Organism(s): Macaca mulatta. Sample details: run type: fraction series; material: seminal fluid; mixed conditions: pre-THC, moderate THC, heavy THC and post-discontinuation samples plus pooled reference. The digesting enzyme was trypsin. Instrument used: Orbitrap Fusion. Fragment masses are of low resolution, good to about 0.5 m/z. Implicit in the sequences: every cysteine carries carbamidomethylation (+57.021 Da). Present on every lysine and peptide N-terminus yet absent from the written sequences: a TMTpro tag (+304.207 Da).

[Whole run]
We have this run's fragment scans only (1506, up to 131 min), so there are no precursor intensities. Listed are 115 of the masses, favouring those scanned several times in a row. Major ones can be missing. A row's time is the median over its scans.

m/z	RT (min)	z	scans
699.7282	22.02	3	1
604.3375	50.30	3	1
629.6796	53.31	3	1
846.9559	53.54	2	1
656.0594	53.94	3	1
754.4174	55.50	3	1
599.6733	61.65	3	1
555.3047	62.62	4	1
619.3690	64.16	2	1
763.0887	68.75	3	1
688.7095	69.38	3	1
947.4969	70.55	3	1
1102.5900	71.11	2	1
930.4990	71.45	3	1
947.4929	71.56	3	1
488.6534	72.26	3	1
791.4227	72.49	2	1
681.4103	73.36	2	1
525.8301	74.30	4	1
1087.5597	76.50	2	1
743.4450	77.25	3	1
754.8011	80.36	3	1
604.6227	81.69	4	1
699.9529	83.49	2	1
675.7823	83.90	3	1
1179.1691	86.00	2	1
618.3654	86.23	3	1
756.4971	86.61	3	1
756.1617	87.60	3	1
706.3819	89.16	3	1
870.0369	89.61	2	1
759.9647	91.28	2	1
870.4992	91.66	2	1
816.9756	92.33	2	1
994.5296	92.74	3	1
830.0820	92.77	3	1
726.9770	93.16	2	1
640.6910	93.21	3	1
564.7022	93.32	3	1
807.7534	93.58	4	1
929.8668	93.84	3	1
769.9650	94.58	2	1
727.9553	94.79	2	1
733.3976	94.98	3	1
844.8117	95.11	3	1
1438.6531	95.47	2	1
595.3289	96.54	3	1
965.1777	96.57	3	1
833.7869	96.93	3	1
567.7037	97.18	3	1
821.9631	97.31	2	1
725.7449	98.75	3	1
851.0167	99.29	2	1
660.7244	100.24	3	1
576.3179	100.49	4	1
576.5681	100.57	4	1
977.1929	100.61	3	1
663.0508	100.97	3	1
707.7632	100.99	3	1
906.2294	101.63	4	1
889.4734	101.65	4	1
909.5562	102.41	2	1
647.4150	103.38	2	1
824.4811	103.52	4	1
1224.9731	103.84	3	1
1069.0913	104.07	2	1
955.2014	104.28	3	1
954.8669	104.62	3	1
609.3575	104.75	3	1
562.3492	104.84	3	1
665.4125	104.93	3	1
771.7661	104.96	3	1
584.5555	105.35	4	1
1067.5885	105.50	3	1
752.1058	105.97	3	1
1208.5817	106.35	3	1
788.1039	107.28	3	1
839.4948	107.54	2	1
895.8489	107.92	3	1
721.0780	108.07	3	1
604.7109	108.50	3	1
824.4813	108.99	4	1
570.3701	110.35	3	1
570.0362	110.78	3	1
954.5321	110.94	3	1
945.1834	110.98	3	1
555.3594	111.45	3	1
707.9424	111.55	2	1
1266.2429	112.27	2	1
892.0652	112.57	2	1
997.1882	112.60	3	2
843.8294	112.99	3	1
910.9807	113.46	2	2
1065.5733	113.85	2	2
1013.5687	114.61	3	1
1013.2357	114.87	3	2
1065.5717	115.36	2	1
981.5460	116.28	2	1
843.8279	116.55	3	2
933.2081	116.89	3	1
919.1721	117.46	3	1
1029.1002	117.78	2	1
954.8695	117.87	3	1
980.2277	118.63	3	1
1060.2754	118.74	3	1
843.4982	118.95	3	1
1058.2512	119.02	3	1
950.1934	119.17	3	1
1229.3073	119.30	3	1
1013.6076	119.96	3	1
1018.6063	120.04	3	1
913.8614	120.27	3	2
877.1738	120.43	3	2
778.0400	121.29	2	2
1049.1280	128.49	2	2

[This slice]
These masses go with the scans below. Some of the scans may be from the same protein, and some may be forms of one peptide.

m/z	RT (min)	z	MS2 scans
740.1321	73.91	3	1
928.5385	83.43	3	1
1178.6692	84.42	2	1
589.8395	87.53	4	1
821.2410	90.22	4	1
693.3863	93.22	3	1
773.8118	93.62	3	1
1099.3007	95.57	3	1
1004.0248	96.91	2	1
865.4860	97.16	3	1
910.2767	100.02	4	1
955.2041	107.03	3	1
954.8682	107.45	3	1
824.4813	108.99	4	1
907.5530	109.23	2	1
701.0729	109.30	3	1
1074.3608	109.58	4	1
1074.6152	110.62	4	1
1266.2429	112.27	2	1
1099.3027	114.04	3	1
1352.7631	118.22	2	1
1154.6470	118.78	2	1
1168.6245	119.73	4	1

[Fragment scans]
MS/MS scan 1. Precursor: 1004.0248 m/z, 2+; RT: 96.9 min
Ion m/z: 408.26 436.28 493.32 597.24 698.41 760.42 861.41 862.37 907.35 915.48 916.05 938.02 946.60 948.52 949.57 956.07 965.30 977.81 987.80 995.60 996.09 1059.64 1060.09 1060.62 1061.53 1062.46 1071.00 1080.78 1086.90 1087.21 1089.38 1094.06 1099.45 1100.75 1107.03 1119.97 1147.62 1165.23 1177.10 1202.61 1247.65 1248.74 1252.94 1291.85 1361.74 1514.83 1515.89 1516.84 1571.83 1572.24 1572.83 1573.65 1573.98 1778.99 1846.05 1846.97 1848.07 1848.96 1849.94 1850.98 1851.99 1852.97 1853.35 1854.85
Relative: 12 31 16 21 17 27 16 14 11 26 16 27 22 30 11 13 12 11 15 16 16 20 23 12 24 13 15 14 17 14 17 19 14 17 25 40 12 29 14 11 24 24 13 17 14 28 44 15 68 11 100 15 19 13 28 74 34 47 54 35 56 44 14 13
Identified fragments:
597.24 → y4
698.41 → y5
861.41 → y6
948.52 → y7
1061.53 → y8
1247.65 → y10
1514.83 → y13
1571.83 → y14
436.28 → b1
493.32 → b2
760.42 → b5
946.60 → b7
1059.64 → b8
408.26 → a1
949.57 → y7 iso1
1062.46 → y8 iso1
Leading candidate: MGPGLSVLSYTYVCR (prob. 0.99)
From: CD177 molecule (CD177, F7H098)

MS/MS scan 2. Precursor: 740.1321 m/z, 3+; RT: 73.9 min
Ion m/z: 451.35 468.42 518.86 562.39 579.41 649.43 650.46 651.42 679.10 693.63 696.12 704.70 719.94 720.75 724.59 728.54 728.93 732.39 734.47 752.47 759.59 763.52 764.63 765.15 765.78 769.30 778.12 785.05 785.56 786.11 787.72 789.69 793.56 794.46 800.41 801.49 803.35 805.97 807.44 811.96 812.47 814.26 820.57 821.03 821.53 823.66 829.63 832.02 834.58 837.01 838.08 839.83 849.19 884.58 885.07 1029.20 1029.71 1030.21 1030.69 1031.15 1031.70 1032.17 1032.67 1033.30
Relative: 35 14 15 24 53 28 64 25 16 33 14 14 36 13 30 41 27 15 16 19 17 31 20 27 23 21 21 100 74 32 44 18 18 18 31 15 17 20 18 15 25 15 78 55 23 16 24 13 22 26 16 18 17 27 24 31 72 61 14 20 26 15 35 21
Identified fragments:
451.35 → y1
579.41 → y2
650.46 → y3
763.52 → y4
834.58 → y5
468.42 → b3 2+
649.43 → b6 2+
728.54 → b8 2+
785.05 → b9 2+
820.57 → b10 2+
884.58 → b11 2+
562.39 → y2-NH3
734.47 → parent-H2O 3+
651.42 → y3 iso1
764.63 → y4 iso1
Leading candidate: VKVTFNSALAQK (prob. 0.99)
From: Integral membrane protein 2 (ITM2B, F7B0D0)

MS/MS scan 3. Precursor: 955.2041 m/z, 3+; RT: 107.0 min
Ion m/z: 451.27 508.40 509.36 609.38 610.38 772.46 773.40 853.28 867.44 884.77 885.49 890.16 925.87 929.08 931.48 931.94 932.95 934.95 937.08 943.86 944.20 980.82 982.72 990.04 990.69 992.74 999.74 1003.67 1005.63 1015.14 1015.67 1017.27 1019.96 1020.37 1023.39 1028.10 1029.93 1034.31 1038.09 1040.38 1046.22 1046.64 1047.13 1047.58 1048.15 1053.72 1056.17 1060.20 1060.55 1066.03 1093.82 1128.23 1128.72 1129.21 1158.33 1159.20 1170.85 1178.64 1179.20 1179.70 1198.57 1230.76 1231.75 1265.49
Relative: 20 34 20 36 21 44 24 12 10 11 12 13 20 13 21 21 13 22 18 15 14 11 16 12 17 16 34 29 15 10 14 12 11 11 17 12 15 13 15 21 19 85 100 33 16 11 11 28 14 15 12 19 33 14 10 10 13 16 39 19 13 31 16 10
Identified fragments:
451.27 → y1
508.40 → y2
609.38 → y3
772.46 → y4
885.49 → y5
931.48 → y14 2+
980.82 → y15 2+
1003.67 → b7
1230.76 → b9
990.04 → b16 2+
1046.64 → b17 2+
1128.23 → b18 2+
1178.64 → b19 2+
773.40 → y4 iso1
1231.75 → b9 iso1
Leading candidate: TAALQN[Deamidated]VNISGSFELQLYTGK (prob. 0.45) / TAALQNVN[Deamidated]ISGSFELQLYTGK (prob. 0.20) / TAALQ[Deamidated]NVNISGSFELQLYTGK (prob. 0.15) / none of these (prob. 0.20)
From: Protein-glutamine gamma-glutamyltransferase 4 (TGM4, A0A5F8AHV0)

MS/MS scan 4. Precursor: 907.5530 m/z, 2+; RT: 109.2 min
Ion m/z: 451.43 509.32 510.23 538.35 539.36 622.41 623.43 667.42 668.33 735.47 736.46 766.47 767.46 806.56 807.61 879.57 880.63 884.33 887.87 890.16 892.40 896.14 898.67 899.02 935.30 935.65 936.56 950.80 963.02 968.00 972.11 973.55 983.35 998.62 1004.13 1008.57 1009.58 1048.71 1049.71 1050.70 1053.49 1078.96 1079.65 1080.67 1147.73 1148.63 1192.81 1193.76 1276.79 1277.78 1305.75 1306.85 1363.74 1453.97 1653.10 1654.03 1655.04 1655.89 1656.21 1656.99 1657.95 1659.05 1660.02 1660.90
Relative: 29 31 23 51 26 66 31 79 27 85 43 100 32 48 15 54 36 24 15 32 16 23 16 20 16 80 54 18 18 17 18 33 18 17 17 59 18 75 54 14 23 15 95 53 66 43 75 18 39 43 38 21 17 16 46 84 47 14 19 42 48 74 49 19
Identified fragments:
451.43 → y1
538.35 → y2
667.42 → y3
766.47 → y4
879.57 → y5
1008.57 → y6
1079.65 → y7
1192.81 → y8
1305.75 → y9
509.32 → b2
622.41 → b3
735.47 → b4
806.56 → b5
935.65 → b6
1048.71 → b7
1147.73 → b8
1276.79 → b9
1363.74 → b10
898.67 → parent-H2O 2+
623.43 → b3 iso1
668.33 → y3 iso1
736.46 → b4 iso1
767.46 → y4 iso1
807.61 → b5 iso1
880.63 → y5 iso1
936.56 → b6 iso1
1009.58 → y6 iso1
1049.71 → b7 iso1
1080.67 → y7 iso1
1148.63 → b8 iso1
1193.76 → y8 iso1
1306.85 → y9 iso1
Leading candidate: GFIIAEIVESK (prob. 0.99)
From: Protein-glutamine gamma-glutamyltransferase 4 (TGM4, A0A5F8AHV0)

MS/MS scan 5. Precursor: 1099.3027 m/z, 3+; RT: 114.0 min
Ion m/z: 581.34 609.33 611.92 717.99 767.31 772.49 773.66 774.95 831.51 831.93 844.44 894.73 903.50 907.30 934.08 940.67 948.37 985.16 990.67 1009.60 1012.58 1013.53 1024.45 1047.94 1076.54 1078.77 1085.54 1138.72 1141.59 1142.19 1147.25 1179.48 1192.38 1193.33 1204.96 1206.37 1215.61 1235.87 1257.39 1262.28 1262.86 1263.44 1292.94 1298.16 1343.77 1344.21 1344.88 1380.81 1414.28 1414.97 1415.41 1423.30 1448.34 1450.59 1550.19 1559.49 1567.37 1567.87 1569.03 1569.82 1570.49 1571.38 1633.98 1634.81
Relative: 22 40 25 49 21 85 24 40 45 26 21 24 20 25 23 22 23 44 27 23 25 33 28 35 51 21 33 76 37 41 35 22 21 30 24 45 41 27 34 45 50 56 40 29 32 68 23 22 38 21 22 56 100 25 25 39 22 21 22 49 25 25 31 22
Identified fragments:
609.33 → y3
772.49 → y4
1013.53 → y6
1633.98 → y12
717.99 → b8 2+
774.95 → b9 2+
831.51 → b10 2+
903.50 → b12 2+
1085.54 → b15 2+
1141.59 → b16 2+
1262.28 → b18 2+
1344.21 → b19 2+
894.73 → b12-H2O 2+
773.66 → y4 iso1
1634.81 → y12 iso1
Leading candidate: KTAALQNVNISGSFELQLYTGK as its M+1 isotope (prob. 0.70) / none of these (prob. 0.30)
From: Protein-glutamine gamma-glutamyltransferase 4 (TGM4, A0A5F8AHV0), if the peptide is right

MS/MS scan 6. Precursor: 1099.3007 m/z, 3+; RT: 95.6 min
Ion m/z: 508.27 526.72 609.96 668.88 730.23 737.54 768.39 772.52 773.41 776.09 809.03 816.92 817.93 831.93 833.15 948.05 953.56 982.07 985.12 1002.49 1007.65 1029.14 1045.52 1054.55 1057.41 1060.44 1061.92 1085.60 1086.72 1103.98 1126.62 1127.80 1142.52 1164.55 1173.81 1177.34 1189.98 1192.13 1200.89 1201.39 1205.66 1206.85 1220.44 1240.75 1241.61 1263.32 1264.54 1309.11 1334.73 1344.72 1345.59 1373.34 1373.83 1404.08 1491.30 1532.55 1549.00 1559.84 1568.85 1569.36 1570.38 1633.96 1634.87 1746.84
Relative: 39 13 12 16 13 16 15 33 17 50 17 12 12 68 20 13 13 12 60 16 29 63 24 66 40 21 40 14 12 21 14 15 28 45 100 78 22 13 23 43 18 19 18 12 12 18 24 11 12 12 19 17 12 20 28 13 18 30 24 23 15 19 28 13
Identified fragments: nothing assigned
Leading candidate: no confident match

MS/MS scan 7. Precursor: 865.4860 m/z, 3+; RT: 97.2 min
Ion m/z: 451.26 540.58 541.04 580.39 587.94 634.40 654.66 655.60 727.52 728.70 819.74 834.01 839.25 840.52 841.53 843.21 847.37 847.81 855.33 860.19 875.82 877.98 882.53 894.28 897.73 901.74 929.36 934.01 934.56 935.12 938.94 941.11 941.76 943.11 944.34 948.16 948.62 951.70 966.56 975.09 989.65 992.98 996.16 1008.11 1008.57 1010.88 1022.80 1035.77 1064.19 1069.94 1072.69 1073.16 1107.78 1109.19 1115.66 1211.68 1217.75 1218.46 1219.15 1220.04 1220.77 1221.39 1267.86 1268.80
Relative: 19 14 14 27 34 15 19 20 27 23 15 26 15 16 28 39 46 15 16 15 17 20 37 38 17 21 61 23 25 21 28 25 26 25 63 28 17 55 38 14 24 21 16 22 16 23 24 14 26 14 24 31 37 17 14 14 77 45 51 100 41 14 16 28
Identified fragments: nothing assigned
Leading candidate: unidentified

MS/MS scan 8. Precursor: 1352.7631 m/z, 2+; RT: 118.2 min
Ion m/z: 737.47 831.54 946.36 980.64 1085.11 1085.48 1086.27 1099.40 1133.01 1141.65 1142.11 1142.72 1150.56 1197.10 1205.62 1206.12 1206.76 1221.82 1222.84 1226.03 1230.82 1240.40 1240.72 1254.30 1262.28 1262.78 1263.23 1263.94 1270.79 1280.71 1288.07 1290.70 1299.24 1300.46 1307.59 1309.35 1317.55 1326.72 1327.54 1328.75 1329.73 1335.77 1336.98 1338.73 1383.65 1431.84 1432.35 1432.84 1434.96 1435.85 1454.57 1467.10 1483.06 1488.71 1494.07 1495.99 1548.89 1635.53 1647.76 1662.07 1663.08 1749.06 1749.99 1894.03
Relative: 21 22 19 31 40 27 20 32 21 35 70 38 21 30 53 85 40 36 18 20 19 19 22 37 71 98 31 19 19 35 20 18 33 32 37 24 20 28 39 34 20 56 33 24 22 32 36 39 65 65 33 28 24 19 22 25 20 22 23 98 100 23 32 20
Identified fragments:
1270.79 → y11
737.47 → b1
980.64 → b4
1221.82 → b6
1335.77 → b7
1434.96 → b8
1548.89 → b9
1662.07 → b10
831.54 → b10 2+
1749.06 → b11
1262.28 → b18 2+
1222.84 → b6 iso1
1435.85 → b8 iso1
1663.08 → b10 iso1
Leading candidate: KTAALQNVNISGSFELQLY (prob. 0.99)
From: Protein-glutamine gamma-glutamyltransferase 4 (TGM4, A0A5F8AHV0)

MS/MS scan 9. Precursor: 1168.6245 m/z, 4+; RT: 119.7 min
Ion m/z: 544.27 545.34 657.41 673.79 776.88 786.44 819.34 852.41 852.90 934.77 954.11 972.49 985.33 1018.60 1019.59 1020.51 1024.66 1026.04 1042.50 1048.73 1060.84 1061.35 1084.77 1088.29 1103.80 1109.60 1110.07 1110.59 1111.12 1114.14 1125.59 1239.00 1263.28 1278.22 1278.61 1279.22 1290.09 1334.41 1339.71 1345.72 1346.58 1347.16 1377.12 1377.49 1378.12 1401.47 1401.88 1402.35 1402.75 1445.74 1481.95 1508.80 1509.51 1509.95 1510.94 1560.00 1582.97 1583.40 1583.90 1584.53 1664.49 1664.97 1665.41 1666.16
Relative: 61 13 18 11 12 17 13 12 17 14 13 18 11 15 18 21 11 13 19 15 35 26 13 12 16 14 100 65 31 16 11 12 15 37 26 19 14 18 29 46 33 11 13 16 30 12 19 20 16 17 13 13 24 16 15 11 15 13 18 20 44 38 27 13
Identified fragments:
544.27 → y5
657.41 → y6
786.44 → y7
972.49 → y9
1345.72 → y12
1508.80 → y13
1103.80 → y26 3+
1048.73 → b7
1019.59 → b13 2+
1278.22 → b18 2+
1401.47 → b20 2+
1509.51 → b22-H2O 2+
545.34 → y5 iso1
1346.58 → y12 iso1
Leading candidate: GFIIAEIVESKEIMASEVFVSFQYPEFSVELPNTGR (prob. 0.90)
From: Protein-glutamine gamma-glutamyltransferase 4 (TGM4, A0A5F8AHV0)

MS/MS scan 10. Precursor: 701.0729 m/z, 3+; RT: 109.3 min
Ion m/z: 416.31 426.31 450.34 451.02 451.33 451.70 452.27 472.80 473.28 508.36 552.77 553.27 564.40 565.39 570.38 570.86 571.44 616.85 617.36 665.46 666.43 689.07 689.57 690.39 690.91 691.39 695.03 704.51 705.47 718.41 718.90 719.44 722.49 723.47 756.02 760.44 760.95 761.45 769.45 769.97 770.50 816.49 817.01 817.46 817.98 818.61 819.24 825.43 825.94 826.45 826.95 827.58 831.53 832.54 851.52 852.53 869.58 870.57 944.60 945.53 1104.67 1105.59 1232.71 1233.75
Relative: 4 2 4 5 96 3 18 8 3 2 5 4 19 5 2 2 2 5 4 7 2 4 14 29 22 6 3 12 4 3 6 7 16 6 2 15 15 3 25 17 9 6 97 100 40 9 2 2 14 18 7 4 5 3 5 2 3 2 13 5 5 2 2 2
Identified fragments:
451.33 → y1
564.40 → y2
665.46 → y3
722.49 → y4
869.58 → y5
718.41 → b4
831.53 → b5
944.60 → b6
472.80 → b6 2+
1104.67 → b7
552.77 → b7 2+
1232.71 → b8
616.85 → b8 2+
718.90 → b10 2+
769.45 → b11 2+
826.45 → b12 2+
704.51 → y4-H2O
851.52 → y5-H2O
760.44 → b11-H2O 2+
817.01 → b12-H2O 2+
690.39 → b9 2+ or a4
565.39 → y2 iso1
666.43 → y3 iso1
723.47 → y4 iso1
832.54 → b5 iso1
870.57 → y5 iso1
945.53 → b6 iso1
1105.59 → b7 iso1
1233.75 → b8 iso1
Leading candidate: GVQELLCQFGTLK (prob. 0.99)
From: CD177 molecule (CD177, F7H098)

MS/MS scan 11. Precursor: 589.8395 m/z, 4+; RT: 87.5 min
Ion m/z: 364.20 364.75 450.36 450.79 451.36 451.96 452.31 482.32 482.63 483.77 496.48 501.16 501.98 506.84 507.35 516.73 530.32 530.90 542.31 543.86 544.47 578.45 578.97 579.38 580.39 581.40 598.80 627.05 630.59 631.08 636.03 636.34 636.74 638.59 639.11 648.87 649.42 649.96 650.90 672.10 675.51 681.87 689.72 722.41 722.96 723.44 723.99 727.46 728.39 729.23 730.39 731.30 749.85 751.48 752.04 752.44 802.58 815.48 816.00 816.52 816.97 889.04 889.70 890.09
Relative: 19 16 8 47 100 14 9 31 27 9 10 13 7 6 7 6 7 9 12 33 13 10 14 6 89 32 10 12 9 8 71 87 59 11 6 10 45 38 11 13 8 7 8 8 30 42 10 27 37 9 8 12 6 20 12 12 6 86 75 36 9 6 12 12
Identified fragments:
451.36 → y1
580.39 → y2
727.46 → y3
530.32 → y6 2+
450.79 → b2 2+
649.42 → b5 2+
722.96 → b6 2+
751.48 → b7 2+
815.48 → b8 2+
889.04 → b9 2+
581.40 → y2 iso1
Leading candidate: YKPWNFGQFEK (prob. 0.99)
From: Protein-glutamine gamma-glutamyltransferase 4 (TGM4, A0A5F8AHV0)

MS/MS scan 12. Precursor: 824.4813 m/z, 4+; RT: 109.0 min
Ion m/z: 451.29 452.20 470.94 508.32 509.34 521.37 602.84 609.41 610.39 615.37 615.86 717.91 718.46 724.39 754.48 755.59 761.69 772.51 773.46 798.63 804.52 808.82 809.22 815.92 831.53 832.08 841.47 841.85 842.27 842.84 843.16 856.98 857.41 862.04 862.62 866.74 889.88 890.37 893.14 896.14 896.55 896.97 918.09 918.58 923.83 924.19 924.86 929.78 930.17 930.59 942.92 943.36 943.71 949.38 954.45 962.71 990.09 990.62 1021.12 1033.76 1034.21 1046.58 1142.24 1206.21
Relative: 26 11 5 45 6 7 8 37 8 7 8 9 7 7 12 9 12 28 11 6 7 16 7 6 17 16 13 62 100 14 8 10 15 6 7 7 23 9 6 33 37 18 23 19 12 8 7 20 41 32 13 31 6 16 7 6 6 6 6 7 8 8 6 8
Identified fragments:
451.29 → y1
470.94 → y3 2+
521.37 → y4 2+
602.84 → y5 2+
918.09 → y10 2+
1033.76 → y13 2+
804.52 → b13 2+
772.51 → b5-NH3
452.20 → y1 iso1
773.46 → b5-NH3 iso1
Leading candidate: TAALQNVNISGSFELQLYTGKK (prob. 0.80) / none of these (prob. 0.20)
From: Protein-glutamine gamma-glutamyltransferase 4 (TGM4, A0A5F8AHV0), if the peptide is right

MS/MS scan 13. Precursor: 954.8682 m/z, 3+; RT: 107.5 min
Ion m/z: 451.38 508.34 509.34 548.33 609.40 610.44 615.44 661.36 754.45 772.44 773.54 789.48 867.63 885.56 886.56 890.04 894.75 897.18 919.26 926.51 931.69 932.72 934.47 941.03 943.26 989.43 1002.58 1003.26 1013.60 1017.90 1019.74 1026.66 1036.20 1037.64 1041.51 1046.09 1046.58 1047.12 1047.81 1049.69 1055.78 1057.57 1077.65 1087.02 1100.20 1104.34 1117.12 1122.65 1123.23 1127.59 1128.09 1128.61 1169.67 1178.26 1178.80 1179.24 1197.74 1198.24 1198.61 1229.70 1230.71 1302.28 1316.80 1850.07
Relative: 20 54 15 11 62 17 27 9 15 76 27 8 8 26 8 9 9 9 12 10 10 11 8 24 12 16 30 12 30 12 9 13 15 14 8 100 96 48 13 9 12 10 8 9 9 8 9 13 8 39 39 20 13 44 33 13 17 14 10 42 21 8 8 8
Identified fragments:
451.38 → y1
508.34 → y2
609.40 → y3
772.44 → y4
885.56 → y5
1013.60 → y6
1037.64 → y16 2+
548.33 → b3
661.36 → b4
789.48 → b5
1002.58 → b7
1229.70 → b9
1316.80 → b10
1850.07 → b15
989.43 → b16 2+
1046.09 → b17 2+
1128.09 → b18 2+
1178.26 → b19 2+
754.45 → y4-H2O
1197.74 → b20-H2O 2+
509.34 → y2 iso1
610.44 → y3 iso1
773.54 → y4 iso1
886.56 → y5 iso1
1230.71 → b9 iso1
Leading candidate: TAALQNVNISGSFELQLYTGK (prob. 0.99)
From: Protein-glutamine gamma-glutamyltransferase 4 (TGM4, A0A5F8AHV0)

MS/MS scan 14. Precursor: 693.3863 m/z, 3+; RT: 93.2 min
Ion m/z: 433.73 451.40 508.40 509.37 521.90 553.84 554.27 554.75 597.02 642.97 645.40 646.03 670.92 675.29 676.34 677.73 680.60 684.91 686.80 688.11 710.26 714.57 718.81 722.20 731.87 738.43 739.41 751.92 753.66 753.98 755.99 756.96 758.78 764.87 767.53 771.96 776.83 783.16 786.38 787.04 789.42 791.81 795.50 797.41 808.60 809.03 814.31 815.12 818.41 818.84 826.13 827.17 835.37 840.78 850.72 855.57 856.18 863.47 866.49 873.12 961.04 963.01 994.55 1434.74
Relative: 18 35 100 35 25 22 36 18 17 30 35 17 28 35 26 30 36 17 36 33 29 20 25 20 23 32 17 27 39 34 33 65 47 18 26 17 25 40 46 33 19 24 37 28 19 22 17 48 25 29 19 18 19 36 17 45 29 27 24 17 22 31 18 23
Identified fragments:
451.40 → y1
508.40 → y2
645.40 → y3
808.60 → y4
767.53 → b3
866.49 → b4
994.55 → b5
554.27 → b6 2+
786.38 → b9 2+
509.37 → y2 iso1
Leading candidate: EWFVQLYYHGK (prob. 0.99)
From: Lysophosphatidic acid phosphatase type 6 (ACP6, F6PJQ1)

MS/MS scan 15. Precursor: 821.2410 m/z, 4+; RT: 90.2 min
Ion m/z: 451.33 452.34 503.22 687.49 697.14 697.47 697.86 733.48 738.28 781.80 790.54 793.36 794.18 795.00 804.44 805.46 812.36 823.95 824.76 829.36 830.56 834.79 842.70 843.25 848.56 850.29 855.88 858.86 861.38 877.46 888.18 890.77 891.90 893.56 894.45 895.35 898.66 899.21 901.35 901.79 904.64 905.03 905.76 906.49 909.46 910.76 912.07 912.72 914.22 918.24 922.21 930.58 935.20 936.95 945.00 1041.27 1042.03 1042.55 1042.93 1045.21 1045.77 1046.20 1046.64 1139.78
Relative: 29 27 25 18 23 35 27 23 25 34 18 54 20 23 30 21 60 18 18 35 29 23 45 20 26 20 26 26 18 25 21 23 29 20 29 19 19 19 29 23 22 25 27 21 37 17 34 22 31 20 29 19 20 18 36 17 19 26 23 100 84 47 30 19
Identified fragments: nothing assigned
Leading candidate: none found

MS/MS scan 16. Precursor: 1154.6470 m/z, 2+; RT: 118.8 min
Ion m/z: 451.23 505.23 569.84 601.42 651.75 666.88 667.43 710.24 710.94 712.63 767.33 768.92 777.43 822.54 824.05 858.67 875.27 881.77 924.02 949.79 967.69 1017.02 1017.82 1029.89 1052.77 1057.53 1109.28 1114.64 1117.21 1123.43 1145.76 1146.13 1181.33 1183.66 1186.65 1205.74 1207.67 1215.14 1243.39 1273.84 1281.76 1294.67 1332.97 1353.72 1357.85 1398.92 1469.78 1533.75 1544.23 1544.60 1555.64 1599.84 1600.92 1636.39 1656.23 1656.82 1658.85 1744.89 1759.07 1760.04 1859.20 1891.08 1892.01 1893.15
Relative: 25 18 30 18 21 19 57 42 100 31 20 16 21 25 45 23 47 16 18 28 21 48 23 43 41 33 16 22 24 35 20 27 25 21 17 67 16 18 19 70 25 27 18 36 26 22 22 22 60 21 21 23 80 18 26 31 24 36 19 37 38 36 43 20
Identified fragments:
451.23 → y1
1398.92 → y9
1656.82 → y11
1891.08 → y13
505.23 → b2
1057.53 → b6
1744.89 → b12
1469.78 → b10-H2O
1145.76 → parent-H2O 2+
1892.01 → y13 iso1
Leading candidate: ISFEEFVSLMQELK (prob. 0.90)
From: Plastin 1 (PLS1, F7EA87)

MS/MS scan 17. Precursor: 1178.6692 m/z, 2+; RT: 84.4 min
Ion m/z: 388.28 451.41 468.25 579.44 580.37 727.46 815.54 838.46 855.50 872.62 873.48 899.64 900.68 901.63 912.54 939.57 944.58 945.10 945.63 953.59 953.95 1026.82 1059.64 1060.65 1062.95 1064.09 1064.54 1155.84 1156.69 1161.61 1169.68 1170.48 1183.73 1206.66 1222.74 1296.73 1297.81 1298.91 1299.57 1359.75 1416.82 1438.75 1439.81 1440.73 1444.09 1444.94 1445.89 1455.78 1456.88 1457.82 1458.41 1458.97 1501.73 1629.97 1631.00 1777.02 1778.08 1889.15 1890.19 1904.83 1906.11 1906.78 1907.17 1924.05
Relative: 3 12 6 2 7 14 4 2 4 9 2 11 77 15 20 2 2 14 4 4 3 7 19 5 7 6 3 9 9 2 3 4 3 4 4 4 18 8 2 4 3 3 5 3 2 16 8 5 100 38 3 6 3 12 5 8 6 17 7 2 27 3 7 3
Same neutral mass as scan 11, in a different charge state, but 3 min earlier. Shared peaks include scan 11's b8 2+, y1, y2 and y3.
Identified fragments:
451.41 → y1
580.37 → y2
727.46 → y3
855.50 → y4
912.54 → y5
1059.64 → y6
1359.75 → y8
1456.88 → y9
1889.15 → y10
945.10 → y10 2+
468.25 → b1
900.68 → b2
1183.73 → b4
1297.81 → b5
1444.94 → b6
1629.97 → b8
815.54 → b8 2+
1777.02 → b9
1906.11 → b10
953.59 → b10 2+
838.46 → y4-NH3
1438.75 → y9-H2O
1439.81 → y9-NH3
872.62 → a2
1155.84 → a4
1416.82 → a6
1169.68 → parent-H2O 2+
901.63 → b2 iso1
1060.65 → y6 iso1
1298.91 → b5 iso1
1440.73 → y9-NH3 iso1
1445.89 → b6 iso1
1457.82 → y9 iso1
1631.00 → b8 iso1
1778.08 → b9 iso1
1890.19 → y10 iso1
Leading candidate: YKPWNFGQFEK (prob. 0.99)
From: Protein-glutamine gamma-glutamyltransferase 4 (TGM4, A0A5F8AHV0)

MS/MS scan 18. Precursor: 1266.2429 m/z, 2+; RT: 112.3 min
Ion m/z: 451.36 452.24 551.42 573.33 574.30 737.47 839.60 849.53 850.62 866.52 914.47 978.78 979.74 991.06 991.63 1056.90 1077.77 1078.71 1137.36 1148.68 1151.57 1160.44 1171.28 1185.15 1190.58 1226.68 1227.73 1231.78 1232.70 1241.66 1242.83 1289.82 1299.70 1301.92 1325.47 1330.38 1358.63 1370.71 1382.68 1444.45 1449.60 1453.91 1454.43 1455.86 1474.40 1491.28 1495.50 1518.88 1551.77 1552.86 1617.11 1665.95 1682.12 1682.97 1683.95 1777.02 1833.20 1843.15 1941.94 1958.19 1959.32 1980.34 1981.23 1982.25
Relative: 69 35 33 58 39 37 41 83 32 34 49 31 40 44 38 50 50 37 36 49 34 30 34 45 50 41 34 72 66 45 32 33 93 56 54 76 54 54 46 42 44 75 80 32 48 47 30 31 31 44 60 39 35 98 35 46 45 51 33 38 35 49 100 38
Identified fragments:
451.36 → y1
849.53 → y4
1231.78 → y7
1617.11 → y11
1833.20 → y13
1980.34 → y14
551.42 → b2
914.47 → b5
1299.70 → b9
1455.86 → b10
1682.12 → b12
1981.23 → b14
850.62 → y4 iso1
1232.70 → y7 iso1
1982.25 → b14 iso1
Leading candidate: FVFSEVNGDRLIWLVK as its M+1 isotope (prob. 0.99)
From: Protein-glutamine gamma-glutamyltransferase 4 (TGM4, A0A5F8AHV0)

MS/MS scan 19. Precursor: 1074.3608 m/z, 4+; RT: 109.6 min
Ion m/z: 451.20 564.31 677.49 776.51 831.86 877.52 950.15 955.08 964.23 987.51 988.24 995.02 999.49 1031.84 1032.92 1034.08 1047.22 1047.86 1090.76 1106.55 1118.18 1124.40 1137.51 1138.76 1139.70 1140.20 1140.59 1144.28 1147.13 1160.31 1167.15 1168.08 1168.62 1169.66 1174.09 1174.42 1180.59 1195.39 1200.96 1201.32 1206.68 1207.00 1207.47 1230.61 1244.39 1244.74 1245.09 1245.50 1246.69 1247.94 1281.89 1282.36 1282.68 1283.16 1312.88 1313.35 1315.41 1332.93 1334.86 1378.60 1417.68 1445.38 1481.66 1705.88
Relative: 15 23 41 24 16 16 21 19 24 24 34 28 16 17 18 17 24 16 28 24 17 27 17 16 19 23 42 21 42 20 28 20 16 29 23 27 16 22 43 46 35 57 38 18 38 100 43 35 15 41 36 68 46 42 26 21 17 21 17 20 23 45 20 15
Identified fragments:
451.20 → y1
564.31 → y2
677.49 → y3
776.51 → y4
877.52 → y5
1138.76 → y7
1334.86 → y9
1174.42 → y19 2+
1481.66 → y24 2+
988.24 → y24 3+
1332.93 → b6
1282.36 → b17 2+
1140.20 → b25 3+
1207.00 → b27 3+
1244.74 → b28 3+
Leading candidate: RPVKENFLHMSVQSDDALLGNPVNFTVILK (prob. 0.90)
From: Protein-glutamine gamma-glutamyltransferase 4 (TGM4, A0A5F8AHV0)

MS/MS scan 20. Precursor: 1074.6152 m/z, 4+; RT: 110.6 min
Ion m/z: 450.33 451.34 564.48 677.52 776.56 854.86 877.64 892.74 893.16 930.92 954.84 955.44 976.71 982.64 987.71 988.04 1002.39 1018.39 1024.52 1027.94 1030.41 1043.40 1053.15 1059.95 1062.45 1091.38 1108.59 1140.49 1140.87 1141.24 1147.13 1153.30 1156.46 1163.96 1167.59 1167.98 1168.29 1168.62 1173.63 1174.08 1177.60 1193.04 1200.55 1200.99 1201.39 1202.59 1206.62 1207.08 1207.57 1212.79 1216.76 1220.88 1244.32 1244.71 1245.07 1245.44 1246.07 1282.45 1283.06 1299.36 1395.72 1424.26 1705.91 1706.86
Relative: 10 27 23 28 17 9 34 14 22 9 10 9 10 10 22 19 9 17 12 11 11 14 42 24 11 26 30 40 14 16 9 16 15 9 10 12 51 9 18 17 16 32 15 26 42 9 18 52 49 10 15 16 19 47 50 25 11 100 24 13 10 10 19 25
Identified fragments:
451.34 → y1
564.48 → y2
677.52 → y3
776.56 → y4
877.64 → y5
1282.45 → b17 2+
1395.72 → b19 2+
1424.26 → b20 2+
987.71 → b21 3+
1053.15 → b23 3+
1207.08 → b27 3+
1244.71 → b28 3+
930.92 → b19 3+ or b10 2+
1024.52 → y6 or b12 2+
1174.08 → y19 2+ or b26 3+
Leading candidate: RPVKENFLHMSVQSDDALLGNPVNFTVILK as its M+1 isotope (prob. 0.85) / RPVKEN[Deamidated]FLHMSVQSDDALLGNPVNFTVILK (prob. 0.05)
From: Protein-glutamine gamma-glutamyltransferase 4 (TGM4, A0A5F8AHV0)

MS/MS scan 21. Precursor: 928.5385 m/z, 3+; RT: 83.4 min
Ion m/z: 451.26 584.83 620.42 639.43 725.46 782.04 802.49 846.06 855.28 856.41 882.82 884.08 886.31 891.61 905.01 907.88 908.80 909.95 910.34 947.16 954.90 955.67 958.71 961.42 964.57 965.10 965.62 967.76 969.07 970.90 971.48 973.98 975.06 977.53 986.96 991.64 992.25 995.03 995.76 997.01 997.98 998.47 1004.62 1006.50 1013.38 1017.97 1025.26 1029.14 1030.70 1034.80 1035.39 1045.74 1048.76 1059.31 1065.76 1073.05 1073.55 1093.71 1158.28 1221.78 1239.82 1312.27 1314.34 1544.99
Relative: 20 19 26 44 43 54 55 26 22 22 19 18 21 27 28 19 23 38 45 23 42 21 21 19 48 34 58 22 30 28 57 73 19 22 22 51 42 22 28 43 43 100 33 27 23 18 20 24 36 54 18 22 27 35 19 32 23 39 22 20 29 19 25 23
Identified fragments:
451.26 → y1
639.43 → y3
802.49 → y4
965.62 → y5
1093.71 → y6
584.83 → b5 2+
1239.82 → b6
620.42 → b6 2+
725.46 → b8 2+
782.04 → b9 2+
846.06 → b10 2+
910.34 → b11 2+
991.64 → b12 2+
1073.05 → b13 2+
1158.28 → b15-H2O 2+
1221.78 → y7 or b6-H2O
1544.99 → y10 or b9-H2O
Leading candidate: KWTGSAPILQQYYSTK (prob. 0.99)
From: Protein-glutamine gamma-glutamyltransferase 4 (TGM4, A0A5F8AHV0)

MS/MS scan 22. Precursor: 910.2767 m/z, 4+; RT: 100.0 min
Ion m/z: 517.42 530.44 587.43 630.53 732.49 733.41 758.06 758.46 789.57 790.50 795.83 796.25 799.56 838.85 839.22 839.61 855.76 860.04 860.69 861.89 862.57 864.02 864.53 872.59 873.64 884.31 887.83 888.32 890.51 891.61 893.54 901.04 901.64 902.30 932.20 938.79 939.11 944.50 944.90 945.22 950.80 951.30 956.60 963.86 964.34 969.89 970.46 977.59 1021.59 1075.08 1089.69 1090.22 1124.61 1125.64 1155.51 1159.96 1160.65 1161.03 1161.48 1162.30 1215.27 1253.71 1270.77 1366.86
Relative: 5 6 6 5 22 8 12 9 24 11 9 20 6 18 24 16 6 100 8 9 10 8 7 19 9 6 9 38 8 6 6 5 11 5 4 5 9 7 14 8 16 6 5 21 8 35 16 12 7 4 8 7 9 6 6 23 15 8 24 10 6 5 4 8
Identified fragments:
732.49 → y4
789.57 → y5
890.51 → y6
977.59 → y7
1124.61 → y8
1253.71 → y9
1366.86 → y10
956.60 → y12 2+
1089.69 → y14 2+
517.42 → b2
630.53 → b3
872.59 → b5
799.56 → b11 2+
864.02 → b12 2+
758.46 → b14 3+
888.32 → b17 3+
950.80 → b19 3+
969.89 → b20 3+
733.41 → y4 iso1
790.50 → y5 iso1
873.64 → b5 iso1
891.61 → y6 iso1
1125.64 → y8 iso1
Leading candidate: LVLNQPLQSYHELKLEFSTGPKPS (prob. 0.99)
From: Protein-glutamine gamma-glutamyltransferase 4 (TGM4, A0A5F8AHV0)

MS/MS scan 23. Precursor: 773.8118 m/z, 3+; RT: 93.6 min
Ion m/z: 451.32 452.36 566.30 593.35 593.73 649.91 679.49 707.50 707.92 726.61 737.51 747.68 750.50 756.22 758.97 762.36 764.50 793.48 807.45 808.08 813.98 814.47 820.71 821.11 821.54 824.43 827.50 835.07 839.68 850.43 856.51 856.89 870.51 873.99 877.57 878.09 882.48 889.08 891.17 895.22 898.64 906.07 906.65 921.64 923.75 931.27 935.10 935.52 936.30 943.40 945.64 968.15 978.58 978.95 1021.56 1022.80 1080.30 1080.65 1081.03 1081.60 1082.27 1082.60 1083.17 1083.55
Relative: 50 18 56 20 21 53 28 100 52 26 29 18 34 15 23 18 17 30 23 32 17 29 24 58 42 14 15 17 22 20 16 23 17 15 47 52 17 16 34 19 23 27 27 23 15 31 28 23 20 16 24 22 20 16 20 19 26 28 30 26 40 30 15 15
Identified fragments:
451.32 → y1
566.30 → y2
679.49 → y3
793.48 → y4
906.65 → y5
1021.56 → y6
737.51 → b1
593.35 → b5 2+
707.50 → b7 2+
821.11 → b9 2+
877.57 → b10 2+
935.10 → b11 2+
452.36 → y1 iso1
Leading candidate: KLTAYLDLNLDK (prob. 0.99)
From: Integral membrane protein 2 (ITM2B, F7B0D0)

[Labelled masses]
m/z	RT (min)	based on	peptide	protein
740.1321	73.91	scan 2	VKVTFNSALAQK	ITM2B
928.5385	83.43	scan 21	KWTGSAPILQQYYSTK	TGM4
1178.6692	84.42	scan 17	YKPWNFGQFEK	TGM4
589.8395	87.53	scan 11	YKPWNFGQFEK	TGM4
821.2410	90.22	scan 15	unassigned	-
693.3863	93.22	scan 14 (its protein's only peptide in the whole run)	EWFVQLYYHGK	ACP6 (rests on one peptide)
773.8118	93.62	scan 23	KLTAYLDLNLDK	ITM2B
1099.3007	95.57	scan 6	unassigned	-
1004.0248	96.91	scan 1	MGPGLSVLSYTYVCR	CD177
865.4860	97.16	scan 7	unassigned	-
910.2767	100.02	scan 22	LVLNQPLQSYHELKLEFSTGPKPS	TGM4
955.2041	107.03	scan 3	TAALQN[Deamidated]VNISGSFELQLYTGK (site uncertain)	TGM4
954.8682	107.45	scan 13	TAALQNVNISGSFELQLYTGK	TGM4
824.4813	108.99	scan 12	TAALQNVNISGSFELQLYTGKK (uncertain)	TGM4, if the peptide is right
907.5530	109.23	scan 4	GFIIAEIVESK	TGM4
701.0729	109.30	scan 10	GVQELLCQFGTLK	CD177
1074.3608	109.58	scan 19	RPVKENFLHMSVQSDDALLGNPVNFTVILK	TGM4
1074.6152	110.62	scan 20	RPVKENFLHMSVQSDDALLGNPVNFTVILK as its M+1 isotope	TGM4
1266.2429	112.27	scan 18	FVFSEVNGDRLIWLVK as its M+1 isotope	TGM4
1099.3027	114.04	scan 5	KTAALQNVNISGSFELQLYTGK as its M+1 isotope (uncertain)	TGM4, if the peptide is right
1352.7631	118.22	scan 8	KTAALQNVNISGSFELQLY	TGM4
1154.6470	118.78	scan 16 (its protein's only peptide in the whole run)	ISFEEFVSLMQELK	PLS1 (rests on one peptide)
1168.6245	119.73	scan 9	GFIIAEIVESKEIMASEVFVSFQYPEFSVELPNTGR	TGM4

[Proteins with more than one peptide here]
- Scans 1 and 10: 2 peptides of CD177 molecule (CD177, F7H098). These scans cover residues 115-129 and 231-243 of its 424 residues.
- Scans 2 and 23: 2 peptides of Integral membrane protein 2 (ITM2B, F7B0D0). These scans cover residues 2-13 and 152-163 of its 266 residues.
- Scans 3, 4, 8, 9, 11, 13, 17, 18, 19, 20, 21 and 22: 9 peptides of Protein-glutamine gamma-glutamyltransferase 4 (TGM4, A0A5F8AHV0). These scans cover residues 46-69, 176-186, 245-260, 384-399, 466-495, 497-518 and 563-598 of its 684 residues. Scans 5 and 12 may belong here too.